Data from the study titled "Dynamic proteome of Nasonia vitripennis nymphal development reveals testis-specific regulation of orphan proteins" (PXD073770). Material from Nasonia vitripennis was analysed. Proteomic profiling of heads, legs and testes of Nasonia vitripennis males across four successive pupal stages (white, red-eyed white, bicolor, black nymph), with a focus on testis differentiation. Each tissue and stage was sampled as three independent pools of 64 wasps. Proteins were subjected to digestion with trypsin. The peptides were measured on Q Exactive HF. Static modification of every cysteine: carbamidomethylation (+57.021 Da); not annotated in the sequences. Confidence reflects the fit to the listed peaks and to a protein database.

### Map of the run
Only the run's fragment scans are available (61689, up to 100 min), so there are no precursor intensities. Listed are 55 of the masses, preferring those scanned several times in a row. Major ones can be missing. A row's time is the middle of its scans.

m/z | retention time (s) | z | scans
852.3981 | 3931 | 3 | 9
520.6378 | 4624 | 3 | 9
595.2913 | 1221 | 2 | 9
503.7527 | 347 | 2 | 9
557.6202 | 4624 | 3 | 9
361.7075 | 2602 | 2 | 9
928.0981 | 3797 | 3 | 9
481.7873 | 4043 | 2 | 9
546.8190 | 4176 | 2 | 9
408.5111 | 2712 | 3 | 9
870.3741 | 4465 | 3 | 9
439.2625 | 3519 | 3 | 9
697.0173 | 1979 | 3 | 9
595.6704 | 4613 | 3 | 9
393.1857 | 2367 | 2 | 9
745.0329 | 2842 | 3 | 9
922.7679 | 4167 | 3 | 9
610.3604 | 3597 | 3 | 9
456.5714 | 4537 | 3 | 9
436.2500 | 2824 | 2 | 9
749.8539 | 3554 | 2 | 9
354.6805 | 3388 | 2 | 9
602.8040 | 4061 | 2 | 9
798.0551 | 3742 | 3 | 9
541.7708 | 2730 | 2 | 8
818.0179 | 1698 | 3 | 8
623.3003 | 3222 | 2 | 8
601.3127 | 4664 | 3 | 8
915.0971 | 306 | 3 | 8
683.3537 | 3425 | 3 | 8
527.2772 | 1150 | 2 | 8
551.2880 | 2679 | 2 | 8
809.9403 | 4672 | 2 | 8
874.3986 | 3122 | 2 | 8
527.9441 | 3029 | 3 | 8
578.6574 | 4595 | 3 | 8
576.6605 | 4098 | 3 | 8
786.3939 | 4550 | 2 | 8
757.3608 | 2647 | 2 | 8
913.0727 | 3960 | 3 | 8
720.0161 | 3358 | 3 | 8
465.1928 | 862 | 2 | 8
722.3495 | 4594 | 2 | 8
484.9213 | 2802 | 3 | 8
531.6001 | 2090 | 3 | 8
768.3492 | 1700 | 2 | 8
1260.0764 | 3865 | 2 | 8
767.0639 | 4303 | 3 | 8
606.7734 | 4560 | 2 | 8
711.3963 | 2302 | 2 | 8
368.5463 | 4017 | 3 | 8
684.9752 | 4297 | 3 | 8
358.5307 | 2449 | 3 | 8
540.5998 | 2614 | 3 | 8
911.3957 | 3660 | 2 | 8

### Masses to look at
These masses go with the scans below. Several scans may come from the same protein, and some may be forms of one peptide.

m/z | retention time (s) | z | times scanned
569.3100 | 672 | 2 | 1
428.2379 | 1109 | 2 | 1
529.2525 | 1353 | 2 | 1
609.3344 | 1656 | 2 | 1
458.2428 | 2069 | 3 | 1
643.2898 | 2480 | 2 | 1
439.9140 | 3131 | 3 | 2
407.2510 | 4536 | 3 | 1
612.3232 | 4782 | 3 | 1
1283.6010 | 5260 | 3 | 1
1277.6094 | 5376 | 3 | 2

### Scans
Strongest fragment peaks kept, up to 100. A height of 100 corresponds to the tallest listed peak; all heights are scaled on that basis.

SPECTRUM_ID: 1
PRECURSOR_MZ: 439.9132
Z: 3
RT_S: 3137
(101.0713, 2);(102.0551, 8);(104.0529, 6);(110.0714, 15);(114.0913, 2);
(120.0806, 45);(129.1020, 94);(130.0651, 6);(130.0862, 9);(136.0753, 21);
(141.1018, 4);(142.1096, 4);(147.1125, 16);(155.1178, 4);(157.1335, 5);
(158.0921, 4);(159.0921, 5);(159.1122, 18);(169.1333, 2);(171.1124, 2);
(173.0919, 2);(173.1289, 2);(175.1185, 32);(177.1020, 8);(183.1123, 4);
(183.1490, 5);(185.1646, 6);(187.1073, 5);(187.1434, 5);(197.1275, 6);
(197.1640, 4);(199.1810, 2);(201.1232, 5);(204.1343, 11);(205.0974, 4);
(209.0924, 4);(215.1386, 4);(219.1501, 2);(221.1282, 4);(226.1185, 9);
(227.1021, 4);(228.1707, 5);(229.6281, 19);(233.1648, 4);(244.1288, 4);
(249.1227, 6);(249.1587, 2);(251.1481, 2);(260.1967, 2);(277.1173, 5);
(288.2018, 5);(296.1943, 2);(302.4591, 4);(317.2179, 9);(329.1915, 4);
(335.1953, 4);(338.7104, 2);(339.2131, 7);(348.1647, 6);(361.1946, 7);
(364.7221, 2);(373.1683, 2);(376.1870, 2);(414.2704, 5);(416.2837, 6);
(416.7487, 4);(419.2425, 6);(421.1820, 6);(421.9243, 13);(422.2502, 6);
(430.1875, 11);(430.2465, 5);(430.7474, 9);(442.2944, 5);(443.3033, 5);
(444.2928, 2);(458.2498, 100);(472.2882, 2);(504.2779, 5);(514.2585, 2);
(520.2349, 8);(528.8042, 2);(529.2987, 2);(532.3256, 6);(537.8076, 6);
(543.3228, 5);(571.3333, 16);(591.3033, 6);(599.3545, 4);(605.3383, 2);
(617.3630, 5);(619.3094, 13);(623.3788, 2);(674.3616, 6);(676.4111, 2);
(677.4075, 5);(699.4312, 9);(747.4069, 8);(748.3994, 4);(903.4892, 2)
Candidate: DKEFVKIPWR
Estimated confidence: 0.90
Peak assignments: 458.2498 [y3], 120.0806 [immonium F], 175.1185 [y1], 229.6281 [y3 2+], 571.3333 [y4], 619.3094 [b5], 226.1185 [b2-H2O], 430.7474 [b7 2+], 699.4312 [y5], 747.4069 [b6], 520.2349 [b4], 102.0551 [immonium E], 361.1946 [y2], 537.8076 [y8 2+], 159.0921 [immonium W], 504.2779 [KEFV internal], 227.1021 [b2-NH3], 244.1288 [b2], 158.0921 [y1-NH3], 373.1683 [b3], 528.8042 [y8-H2O 2+], 529.2987 [y8-NH3 2+], 376.1870 [EFV internal]

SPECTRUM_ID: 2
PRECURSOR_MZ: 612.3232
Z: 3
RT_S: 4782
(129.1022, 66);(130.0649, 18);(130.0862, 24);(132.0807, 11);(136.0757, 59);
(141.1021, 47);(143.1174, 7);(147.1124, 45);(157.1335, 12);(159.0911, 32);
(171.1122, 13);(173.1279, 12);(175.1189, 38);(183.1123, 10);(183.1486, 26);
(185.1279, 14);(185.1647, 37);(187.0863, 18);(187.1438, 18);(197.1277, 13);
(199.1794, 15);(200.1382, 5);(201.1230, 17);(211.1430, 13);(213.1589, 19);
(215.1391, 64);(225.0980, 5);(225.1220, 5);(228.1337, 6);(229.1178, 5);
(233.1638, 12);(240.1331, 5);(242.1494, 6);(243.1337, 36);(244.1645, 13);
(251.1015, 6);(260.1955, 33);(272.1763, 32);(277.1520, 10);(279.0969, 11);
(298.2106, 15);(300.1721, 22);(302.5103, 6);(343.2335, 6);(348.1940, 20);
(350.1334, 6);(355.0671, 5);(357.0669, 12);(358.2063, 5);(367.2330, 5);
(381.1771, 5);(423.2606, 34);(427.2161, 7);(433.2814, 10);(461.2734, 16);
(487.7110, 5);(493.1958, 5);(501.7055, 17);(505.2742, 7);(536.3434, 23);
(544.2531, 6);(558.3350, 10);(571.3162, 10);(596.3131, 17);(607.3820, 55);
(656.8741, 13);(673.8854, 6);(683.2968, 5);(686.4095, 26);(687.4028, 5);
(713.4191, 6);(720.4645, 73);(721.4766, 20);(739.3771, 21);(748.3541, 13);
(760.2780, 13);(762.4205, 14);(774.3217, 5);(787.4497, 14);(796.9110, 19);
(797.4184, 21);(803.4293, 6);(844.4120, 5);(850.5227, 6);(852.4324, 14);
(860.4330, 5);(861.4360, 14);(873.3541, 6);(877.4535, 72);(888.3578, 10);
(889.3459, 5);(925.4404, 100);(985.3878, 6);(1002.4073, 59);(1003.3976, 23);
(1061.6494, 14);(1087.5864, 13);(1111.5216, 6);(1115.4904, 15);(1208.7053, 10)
Candidate: LECSHFNNIIALYLK
Estimated confidence: 0.99
Peak assignments: 720.4645 [y6], 129.1022 [y1-H2O], 215.1391 [a2], 136.0757 [immonium Y], 1002.4073 [b8], 607.3820 [y5], 147.1124 [y1], 243.1337 [b2], 423.2606 [y3], 260.1955 [y2], 130.0862 [y1-NH3], 536.3434 [y4], 797.4184 [y13 2+ 13C], 348.1940 [ALY internal], 796.9110 [y13 2+], 501.7055 [b8 2+], 461.2734 [IALY internal], 298.2106 [IIA internal], 1115.4904 [b9], 861.4360 [y14 2+], 852.4324 [y14-H2O 2+], 888.3578 [b7], 1208.7053 [y10], 985.3878 [b8-NH3], 493.1958 [b8-NH3 2+], 225.1220 [b2-H2O], 774.3217 [b6]

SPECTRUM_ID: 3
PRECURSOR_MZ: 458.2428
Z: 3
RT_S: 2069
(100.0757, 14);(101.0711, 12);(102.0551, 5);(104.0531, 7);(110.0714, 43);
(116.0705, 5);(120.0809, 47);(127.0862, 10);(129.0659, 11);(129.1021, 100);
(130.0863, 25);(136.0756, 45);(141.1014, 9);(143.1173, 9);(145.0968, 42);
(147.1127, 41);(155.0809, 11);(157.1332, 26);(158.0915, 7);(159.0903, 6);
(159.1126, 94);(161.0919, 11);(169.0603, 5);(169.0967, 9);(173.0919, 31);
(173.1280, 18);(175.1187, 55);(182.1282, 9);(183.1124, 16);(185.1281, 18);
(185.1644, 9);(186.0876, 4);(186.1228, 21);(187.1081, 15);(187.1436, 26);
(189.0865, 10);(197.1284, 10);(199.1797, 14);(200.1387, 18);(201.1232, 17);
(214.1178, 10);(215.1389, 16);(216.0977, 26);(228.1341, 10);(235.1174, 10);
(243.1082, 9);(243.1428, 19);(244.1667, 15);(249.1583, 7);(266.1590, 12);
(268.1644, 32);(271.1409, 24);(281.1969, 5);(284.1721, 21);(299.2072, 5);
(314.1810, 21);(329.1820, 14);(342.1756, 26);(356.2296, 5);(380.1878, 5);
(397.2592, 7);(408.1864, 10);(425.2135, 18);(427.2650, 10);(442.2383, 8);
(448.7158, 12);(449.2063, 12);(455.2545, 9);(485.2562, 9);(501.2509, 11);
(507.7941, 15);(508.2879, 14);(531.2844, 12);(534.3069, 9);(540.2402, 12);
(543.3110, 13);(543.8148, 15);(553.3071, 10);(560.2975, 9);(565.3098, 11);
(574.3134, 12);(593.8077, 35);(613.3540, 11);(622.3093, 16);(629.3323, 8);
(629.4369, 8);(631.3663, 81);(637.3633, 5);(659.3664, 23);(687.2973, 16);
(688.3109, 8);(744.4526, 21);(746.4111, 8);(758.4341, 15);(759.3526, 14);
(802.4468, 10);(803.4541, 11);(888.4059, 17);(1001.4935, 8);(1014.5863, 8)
Candidate: SVGKIEHNFWR
Estimated confidence: 0.99
Peak assignments: 159.1126 [a2], 175.1187 [y1], 120.0809 [immonium F], 110.0714 [immonium H], 593.8077 [y9 2+], 888.4059 [y6], 622.3093 [y4], 187.1081 [b2], 508.2879 [KIEH internal], 501.2509 [y7 2+], 169.0967 [b2-H2O], 1001.4935 [y7], 158.0915 [y1-NH3], 159.0903 [immonium W], 380.1878 [y5 2+], 299.2072 [GKI internal], 102.0551 [immonium E]

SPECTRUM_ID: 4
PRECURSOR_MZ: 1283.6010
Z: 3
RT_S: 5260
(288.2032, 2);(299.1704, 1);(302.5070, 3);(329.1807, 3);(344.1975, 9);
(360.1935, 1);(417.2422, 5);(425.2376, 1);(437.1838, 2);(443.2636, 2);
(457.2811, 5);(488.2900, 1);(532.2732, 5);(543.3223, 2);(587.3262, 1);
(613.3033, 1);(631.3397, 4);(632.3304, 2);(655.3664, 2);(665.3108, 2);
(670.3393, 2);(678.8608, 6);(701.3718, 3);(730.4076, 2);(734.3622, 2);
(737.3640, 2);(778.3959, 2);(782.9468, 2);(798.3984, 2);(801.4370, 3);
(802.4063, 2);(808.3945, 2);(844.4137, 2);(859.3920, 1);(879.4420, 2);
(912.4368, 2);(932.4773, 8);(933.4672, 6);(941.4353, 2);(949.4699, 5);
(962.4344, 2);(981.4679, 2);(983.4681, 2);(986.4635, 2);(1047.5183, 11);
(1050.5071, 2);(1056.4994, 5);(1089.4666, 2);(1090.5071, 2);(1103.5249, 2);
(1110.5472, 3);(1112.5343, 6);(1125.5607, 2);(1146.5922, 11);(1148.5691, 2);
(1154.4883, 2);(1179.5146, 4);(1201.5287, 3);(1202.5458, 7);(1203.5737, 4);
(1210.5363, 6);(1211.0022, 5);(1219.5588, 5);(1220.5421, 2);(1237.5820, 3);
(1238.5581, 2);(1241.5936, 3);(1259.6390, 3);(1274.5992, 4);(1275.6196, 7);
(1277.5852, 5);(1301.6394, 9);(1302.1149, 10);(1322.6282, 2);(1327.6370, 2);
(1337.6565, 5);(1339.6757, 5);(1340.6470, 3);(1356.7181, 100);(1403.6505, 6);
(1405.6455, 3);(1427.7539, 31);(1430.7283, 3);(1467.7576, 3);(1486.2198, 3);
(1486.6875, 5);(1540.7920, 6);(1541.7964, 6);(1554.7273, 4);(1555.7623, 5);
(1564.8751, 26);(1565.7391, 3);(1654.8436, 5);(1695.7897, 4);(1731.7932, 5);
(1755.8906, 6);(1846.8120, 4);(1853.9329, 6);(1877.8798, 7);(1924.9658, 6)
Candidate: LNTKPDENGSYCSTM(+15.99)ETFTNLAPIVDMAVVDLER with an M+2 precursor
Estimated confidence: 0.65
Runners-up: LNTKPDENGSYCSTM(+15.99)ETFTN(+0.98)LAPIVDMAVVDLER with an M+1 precursor - 0.20; something unlisted - 0.15
Either deamidation, or the instrument picked a heavier isotope.
Peak assignments, assuming the first: 1356.7181 [y12], 1427.7539 [y13], 1146.5922 [y10], 1047.5183 [y9], 932.4773 [y8], 1202.5458 [b11-NH3], 1210.5363 [b21 2+], 678.8608 [y12 2+], 1056.4994 [b10], 1219.5588 [b11], 457.2811 [b4], 417.2422 [y3], 532.2732 [y4], 1339.6757 [y12-NH3], 1695.7897 [y30 2+], 631.3397 [y5], 801.4370 [y7], 1201.5287 [b11-H2O], 329.1807 [b3], 730.4076 [y6], 912.4368 [b8], 670.3393 [y12-NH3 2+], 798.3984 [b7], 425.2376 [PIVD internal], 299.1704 [NLA internal]

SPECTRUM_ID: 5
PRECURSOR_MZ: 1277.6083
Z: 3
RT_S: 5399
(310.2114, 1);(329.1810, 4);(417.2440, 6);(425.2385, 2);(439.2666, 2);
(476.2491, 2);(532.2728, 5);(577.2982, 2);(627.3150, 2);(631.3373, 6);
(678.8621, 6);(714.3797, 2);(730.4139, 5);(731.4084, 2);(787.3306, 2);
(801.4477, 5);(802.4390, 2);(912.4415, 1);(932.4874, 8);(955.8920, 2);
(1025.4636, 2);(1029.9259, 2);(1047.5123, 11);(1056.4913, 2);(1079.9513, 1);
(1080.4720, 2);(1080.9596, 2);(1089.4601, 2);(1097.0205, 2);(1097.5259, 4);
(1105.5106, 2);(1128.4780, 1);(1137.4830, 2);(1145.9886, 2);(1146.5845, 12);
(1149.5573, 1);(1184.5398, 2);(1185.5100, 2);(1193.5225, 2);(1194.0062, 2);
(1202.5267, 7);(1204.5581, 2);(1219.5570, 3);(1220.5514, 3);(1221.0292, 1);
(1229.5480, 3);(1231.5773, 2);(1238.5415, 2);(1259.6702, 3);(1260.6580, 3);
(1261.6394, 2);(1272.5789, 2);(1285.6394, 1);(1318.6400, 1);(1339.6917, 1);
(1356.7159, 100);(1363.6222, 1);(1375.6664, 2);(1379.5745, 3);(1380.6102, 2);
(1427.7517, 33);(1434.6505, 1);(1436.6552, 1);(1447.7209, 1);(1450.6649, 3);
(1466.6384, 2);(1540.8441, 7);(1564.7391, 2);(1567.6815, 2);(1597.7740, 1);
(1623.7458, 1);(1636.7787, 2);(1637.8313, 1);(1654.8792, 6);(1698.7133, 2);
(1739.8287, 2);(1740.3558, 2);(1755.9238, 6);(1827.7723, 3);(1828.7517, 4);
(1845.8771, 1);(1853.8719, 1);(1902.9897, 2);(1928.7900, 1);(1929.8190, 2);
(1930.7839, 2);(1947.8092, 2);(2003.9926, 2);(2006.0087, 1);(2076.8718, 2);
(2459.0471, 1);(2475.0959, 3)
Candidate: LNTKPDENGSYCSTMETFTNLAPIVDMAVVDLER
Estimated confidence: 0.99
Peak assignments: 1356.7159 [y12], 1427.7517 [y13], 1146.5845 [y10], 1047.5123 [y9], 932.4874 [y8], 1202.5267 [b21 2+], 1540.8441 [y14], 1654.8792 [y15], 1755.9238 [y16], 417.2440 [y3], 678.8621 [y12 2+], 631.3373 [y5], 532.2728 [y4], 730.4139 [y6], 801.4477 [y7], 329.1810 [b3], 1259.6702 [y11], 1220.5514 [b11 13C], 1827.7723 [b16], 1219.5570 [b11], 1229.5480 [b22-NH3 2+], 1379.5745 [b12], 2475.0959 [b22], 1137.4830 [b20-NH3 2+], 425.2385 [PIVD internal], 1567.6815 [b14], 1194.0062 [b21-NH3 2+], 1466.6384 [b13], 1698.7133 [b15], 1902.9897 [y17], 1056.4913 [b10], 1193.5225 [b21-H2O 2+], 627.3150 [PIVDMA internal], 955.8920 [b17-H2O 2+], 1145.9886 [b20 2+], 714.3797 [y13 2+], 1029.9259 [b18-NH3 2+], 476.2491 [FTNL internal], 439.2666 [b4-H2O], 912.4415 [b8], 1637.8313 [y15-NH3], 1928.7900 [b17], 1339.6917 [y12-NH3], 310.2114 [PIV internal], 1079.9513 [b19-H2O 2+]

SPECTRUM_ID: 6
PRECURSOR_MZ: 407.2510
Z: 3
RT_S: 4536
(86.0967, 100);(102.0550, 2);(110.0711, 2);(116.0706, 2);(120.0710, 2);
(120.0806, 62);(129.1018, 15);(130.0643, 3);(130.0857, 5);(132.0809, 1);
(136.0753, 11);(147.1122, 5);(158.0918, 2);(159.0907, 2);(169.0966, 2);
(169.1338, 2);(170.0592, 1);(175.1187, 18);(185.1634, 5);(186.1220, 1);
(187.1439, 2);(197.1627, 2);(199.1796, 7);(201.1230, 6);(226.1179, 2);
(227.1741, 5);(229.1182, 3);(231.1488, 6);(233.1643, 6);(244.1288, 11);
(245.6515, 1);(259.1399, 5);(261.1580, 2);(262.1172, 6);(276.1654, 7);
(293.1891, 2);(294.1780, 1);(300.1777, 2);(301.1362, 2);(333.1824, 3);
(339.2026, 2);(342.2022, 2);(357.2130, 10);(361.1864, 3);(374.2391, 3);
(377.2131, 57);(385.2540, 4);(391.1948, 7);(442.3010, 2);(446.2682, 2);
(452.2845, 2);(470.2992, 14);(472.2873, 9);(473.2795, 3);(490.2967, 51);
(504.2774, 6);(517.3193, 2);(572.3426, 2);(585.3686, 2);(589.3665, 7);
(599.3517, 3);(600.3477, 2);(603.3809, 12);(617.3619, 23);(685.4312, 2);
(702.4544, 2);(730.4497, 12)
Candidate: KDLLFLLTTR
Estimated confidence: 0.99
Peak assignments: 86.0967 [immonium L/I], 120.0806 [immonium F], 377.2131 [y3], 490.2967 [y4], 617.3619 [b5], 175.1187 [y1], 470.2992 [b4], 603.3809 [y5], 730.4497 [b6], 244.1288 [b2], 357.2130 [b3], 472.2873 [y4-H2O], 276.1654 [y2], 199.1796 [LL-CO internal], 589.3665 [a5], 201.1230 [DL-CO internal], 233.1643 [LF-CO internal], 227.1741 [LL internal], 259.1399 [y2-NH3], 599.3517 [b5-H2O], 229.1182 [DL internal], 158.0918 [y1-NH3], 261.1580 [LF internal], 442.3010 [a4], 342.2022 [DLL internal], 339.2026 [b3-H2O], 300.1777 [b5-H2O 2+], 585.3686 [y5-H2O], 702.4544 [a6], 293.1891 [y5-H2O 2+], 226.1179 [b2-H2O], 452.2845 [b4-H2O], 245.6515 [y4 2+]

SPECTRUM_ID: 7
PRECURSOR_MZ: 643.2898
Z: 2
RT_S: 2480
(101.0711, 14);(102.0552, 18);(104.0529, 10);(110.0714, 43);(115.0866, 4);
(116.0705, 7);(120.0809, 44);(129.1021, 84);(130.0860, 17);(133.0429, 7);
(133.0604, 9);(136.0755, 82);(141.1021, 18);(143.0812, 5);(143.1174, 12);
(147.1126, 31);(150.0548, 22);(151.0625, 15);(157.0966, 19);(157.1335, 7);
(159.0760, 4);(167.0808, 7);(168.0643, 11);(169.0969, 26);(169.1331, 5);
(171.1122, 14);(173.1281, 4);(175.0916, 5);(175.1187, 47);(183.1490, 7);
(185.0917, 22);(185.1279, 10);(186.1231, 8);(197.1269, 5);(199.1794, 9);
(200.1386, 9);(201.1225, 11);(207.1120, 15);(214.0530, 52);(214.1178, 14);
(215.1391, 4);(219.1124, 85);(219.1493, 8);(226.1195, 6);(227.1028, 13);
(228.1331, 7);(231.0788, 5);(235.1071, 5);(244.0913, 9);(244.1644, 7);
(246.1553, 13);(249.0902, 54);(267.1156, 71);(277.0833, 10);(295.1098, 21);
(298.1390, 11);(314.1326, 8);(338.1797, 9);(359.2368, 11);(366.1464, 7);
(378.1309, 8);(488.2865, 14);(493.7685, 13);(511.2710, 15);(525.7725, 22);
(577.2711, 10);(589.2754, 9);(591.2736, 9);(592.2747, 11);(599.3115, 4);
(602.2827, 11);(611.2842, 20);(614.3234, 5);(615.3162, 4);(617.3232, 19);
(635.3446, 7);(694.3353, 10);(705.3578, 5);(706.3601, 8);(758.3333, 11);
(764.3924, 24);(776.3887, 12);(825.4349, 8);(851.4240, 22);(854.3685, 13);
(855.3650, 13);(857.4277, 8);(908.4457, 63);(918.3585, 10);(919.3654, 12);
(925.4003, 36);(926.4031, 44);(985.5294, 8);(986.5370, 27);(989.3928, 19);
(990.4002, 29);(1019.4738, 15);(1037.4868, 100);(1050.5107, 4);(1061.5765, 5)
Candidate: TM(+15.99)EGSFEEIAR
Estimated confidence: 0.99
Peak assignments: 1037.4868 [y9], 908.4457 [y8], 249.0902 [b2], 175.1187 [y1], 120.0809 [immonium F], 764.3924 [y6], 851.4240 [y7], 185.0917 [b2-CH4SO], 617.3232 [y5], 102.0552 [immonium E], 1019.4738 [y9-H2O], 488.2865 [y4], 246.1553 [y2], 359.2368 [y3], 104.0529 [immonium M], 378.1309 [b3], 314.1326 [b3-CH4SO], 231.0788 [b2-H2O], 599.3115 [y5-H2O]

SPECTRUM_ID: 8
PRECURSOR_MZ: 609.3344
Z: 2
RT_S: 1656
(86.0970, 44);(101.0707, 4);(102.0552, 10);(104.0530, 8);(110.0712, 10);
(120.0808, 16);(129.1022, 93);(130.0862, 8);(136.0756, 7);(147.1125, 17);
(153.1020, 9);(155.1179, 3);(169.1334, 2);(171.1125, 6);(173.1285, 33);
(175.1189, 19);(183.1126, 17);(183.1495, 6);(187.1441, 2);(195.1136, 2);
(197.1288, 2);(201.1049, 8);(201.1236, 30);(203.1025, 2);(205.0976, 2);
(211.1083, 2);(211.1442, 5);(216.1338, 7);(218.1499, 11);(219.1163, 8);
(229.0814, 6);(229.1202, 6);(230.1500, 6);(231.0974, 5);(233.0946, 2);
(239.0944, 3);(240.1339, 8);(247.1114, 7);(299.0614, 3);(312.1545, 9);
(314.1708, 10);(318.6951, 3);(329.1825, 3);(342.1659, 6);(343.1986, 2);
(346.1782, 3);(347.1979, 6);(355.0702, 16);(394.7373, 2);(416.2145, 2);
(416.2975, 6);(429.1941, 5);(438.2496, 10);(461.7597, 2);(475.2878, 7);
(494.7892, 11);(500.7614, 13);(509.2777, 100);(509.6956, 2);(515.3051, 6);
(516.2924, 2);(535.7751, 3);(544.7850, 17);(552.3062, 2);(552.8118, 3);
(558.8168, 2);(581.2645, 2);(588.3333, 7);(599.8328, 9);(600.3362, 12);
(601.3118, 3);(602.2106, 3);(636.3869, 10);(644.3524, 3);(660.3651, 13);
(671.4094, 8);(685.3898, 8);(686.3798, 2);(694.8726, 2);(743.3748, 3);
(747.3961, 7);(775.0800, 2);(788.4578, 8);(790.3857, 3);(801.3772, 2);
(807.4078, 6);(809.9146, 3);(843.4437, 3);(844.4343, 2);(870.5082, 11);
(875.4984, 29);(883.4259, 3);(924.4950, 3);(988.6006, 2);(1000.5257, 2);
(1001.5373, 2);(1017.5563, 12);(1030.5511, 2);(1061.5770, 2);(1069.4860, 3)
Candidate: TVPLYESPRR
Estimated confidence: 0.99
Peak assignments: 509.2777 [y8 2+], 86.0970 [immonium L/I], 173.1285 [a2], 201.1236 [b2], 175.1189 [y1], 183.1126 [b2-H2O], 500.7614 [y8-NH3 2+], 1017.5563 [y8], 600.3362 [precursor-H2O 2+], 102.0552 [immonium E], 136.0756 [immonium Y], 807.4078 [y6], 515.3051 [y4], 644.3524 [y5], 790.3857 [b7], 1001.5373 [y8-NH3 13C], 558.8168 [y9 2+], 1000.5257 [y8-NH3]

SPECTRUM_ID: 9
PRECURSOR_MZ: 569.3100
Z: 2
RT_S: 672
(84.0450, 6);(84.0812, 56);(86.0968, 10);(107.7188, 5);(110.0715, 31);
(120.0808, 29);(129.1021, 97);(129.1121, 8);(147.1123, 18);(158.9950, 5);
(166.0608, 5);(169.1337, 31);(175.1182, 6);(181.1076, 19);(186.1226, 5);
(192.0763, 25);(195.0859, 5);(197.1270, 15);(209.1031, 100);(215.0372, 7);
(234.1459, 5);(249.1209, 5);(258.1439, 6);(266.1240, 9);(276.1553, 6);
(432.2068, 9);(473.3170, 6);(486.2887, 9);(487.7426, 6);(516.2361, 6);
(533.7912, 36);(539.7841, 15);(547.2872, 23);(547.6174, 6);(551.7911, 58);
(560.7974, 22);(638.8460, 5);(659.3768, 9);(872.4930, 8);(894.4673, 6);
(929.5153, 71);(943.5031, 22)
Candidate: AHGNVADRIGK
Estimated confidence: 0.99
Peak assignments: 209.1031 [b2], 129.1021 [y1-H2O], 929.5153 [y9], 84.0812 [immonium K-NH3], 533.7912 [y10 2+], 110.0715 [immonium H], 560.7974 [precursor-NH3 2+], 181.1076 [a2], 147.1123 [y1], 86.0968 [immonium L/I], 266.1240 [b3], 659.3768 [y6], 872.4930 [y8], 129.1121 [immonium R], 473.3170 [y4], 487.7426 [b10-NH3 2+], 195.0859 [HG internal], 186.1226 [y2-H2O]

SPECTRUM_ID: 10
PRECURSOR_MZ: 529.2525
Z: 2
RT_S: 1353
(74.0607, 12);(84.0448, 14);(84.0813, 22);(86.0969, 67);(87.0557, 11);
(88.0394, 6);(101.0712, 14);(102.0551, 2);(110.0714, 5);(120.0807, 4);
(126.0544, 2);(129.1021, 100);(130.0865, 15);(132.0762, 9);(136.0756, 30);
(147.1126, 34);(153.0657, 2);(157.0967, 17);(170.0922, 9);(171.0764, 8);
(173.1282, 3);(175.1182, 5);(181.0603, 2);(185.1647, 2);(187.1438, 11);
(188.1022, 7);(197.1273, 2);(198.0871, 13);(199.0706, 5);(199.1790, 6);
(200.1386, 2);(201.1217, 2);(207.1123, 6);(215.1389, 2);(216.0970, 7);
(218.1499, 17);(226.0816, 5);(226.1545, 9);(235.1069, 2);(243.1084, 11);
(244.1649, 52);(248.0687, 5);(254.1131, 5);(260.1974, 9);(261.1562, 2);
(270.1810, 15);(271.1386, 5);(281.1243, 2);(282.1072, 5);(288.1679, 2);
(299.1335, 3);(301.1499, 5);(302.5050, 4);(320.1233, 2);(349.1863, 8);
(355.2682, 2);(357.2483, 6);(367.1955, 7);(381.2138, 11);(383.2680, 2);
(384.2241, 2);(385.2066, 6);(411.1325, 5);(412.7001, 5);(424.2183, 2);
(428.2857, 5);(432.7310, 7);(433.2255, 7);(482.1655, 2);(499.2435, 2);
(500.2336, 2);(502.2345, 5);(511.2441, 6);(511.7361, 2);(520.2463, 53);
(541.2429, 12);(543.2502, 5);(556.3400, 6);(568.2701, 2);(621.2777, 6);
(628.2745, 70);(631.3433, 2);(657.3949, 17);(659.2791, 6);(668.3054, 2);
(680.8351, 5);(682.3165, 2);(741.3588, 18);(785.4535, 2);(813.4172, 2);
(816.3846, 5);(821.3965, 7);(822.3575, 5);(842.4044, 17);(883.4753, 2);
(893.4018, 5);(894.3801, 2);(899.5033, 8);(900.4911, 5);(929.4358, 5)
Candidate: QSTISCYAK
Estimated confidence: 0.99
Peak assignments: 129.1021 [y1-H2O], 628.2745 [y5], 86.0969 [immonium L/I], 520.2463 [precursor-H2O 2+], 147.1126 [y1], 136.0756 [immonium Y], 84.0813 [immonium K-NH3], 741.3588 [y6], 842.4044 [y7], 218.1499 [y2], 130.0865 [y1-NH3], 84.0448 [immonium Q-NH3], 101.0712 [a1], 198.0871 [b2-H2O], 541.2429 [y4], 74.0607 [immonium T], 187.1438 [TI-CO internal], 381.2138 [y3], 216.0970 [b2], 188.1022 [a2], 207.1123 [YA-CO internal], 659.2791 [b6-H2O], 199.0706 [b2-NH3], 929.4358 [y8], 411.1325 [SCY internal], 248.0687 [SC internal], 412.7001 [y7-H2O 2+], 299.1335 [b3-H2O], 215.1389 [TI internal], 200.1386 [y2-H2O], 201.1217 [y2-NH3], 499.2435 [b5-H2O], 235.1069 [YA internal], 500.2336 [b5-NH3], 197.1273 [TI-H2O internal]
Further peaks fit a co-eluting peptide: GVNQTQALPK, 2+, precursor 528.30. Ions: 157.0967 [b2], 244.1649 [y2], 271.1386 [b3], 357.2483 [y3], 428.2857 [y4], 556.3400 [y5], 657.3949 [y6], 785.4535 [y7]

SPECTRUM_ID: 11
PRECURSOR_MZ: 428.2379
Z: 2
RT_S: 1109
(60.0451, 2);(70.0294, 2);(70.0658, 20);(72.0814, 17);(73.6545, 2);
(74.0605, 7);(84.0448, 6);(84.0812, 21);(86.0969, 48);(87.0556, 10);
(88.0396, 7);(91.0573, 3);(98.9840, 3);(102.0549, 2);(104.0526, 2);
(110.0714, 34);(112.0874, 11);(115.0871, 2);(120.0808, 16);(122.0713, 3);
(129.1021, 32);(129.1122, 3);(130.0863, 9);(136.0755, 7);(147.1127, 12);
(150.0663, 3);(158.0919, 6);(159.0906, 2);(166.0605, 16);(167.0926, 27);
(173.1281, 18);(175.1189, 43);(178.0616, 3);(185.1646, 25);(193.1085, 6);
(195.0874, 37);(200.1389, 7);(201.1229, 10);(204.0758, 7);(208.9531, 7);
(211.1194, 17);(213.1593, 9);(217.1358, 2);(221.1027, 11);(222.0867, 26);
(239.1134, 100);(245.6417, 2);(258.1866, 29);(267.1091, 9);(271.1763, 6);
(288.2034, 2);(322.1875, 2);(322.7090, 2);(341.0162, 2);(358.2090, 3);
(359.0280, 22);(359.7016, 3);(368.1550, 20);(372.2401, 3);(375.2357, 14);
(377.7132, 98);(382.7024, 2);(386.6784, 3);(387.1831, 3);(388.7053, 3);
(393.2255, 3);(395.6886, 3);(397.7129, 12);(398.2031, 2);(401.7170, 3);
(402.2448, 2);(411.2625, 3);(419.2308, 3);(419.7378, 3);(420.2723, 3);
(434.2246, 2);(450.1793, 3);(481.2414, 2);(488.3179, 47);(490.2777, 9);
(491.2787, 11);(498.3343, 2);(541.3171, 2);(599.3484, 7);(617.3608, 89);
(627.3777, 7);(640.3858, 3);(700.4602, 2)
Candidate: THEISLR
Estimated confidence: 0.99
Peak assignments: 239.1134 [b2], 377.7132 [y6 2+], 617.3608 [y5], 86.0969 [immonium L/I], 488.3179 [y4], 175.1189 [y1], 110.0714 [immonium H], 368.1550 [b3], 173.1281 [IS-CO internal], 211.1194 [a2], 375.2357 [y3], 221.1027 [b2-H2O], 112.0874 [immonium R-NH3], 201.1229 [IS internal], 267.1091 [HE internal], 74.0605 [a1], 599.3484 [y5-H2O], 158.0919 [y1-NH3], 84.0448 [immonium E-H2O], 271.1763 [y2-NH3], 358.2090 [y3-NH3], 129.1122 [immonium R], 419.2308 [precursor-H2O 2+], 481.2414 [b4], 102.0549 [immonium E], 60.0451 [immonium S], 288.2034 [y2]

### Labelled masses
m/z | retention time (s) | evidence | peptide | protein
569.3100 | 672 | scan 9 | AHGNVADRIGK | DNA damage-binding protein 1 (A0A7M7LMT6)
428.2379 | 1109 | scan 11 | THEISLR | DNA damage-binding protein 1 (A0A7M7LMT6)
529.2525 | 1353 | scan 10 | QSTISCYAK | DNA damage-binding protein 1 (A0A7M7LMT6)
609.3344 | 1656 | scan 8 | TVPLYESPRR | DNA damage-binding protein 1 (A0A7M7LMT6)
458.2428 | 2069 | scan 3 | SVGKIEHNFWR | DNA damage-binding protein 1 (A0A7M7LMT6)
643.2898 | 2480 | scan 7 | TM(+15.99)EGSFEEIAR | DNA damage-binding protein 1 (A0A7M7LMT6)
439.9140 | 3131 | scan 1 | DKEFVKIPWR | DNA damage-binding protein 1 (A0A7M7LMT6)
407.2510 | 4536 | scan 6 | KDLLFLLTTR | DNA damage-binding protein 1 (A0A7M7LMT6)
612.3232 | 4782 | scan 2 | LECSHFNNIIALYLK | DNA damage-binding protein 1 (A0A7M7LMT6)
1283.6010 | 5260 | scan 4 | LNTKPDENGSYCSTM(+15.99)ETFTNLAPIVDMAVVDLER with an M+2 precursor (uncertain) | DNA damage-binding protein 1 (A0A7M7LMT6)
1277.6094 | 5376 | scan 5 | LNTKPDENGSYCSTMETFTNLAPIVDMAVVDLER | DNA damage-binding protein 1 (A0A7M7LMT6)

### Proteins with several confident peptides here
- Scans 1, 2, 3, 4, 5, 6, 7, 8, 9, 10 and 11: 10 peptides of DNA damage-binding protein 1 (A0A7M7LMT6). These scans cover residues 77-86, 107-117, 195-211, 258-266, 339-372, 715-724, 901-915, 937-947 and 1064-1074 of its 1140 residues.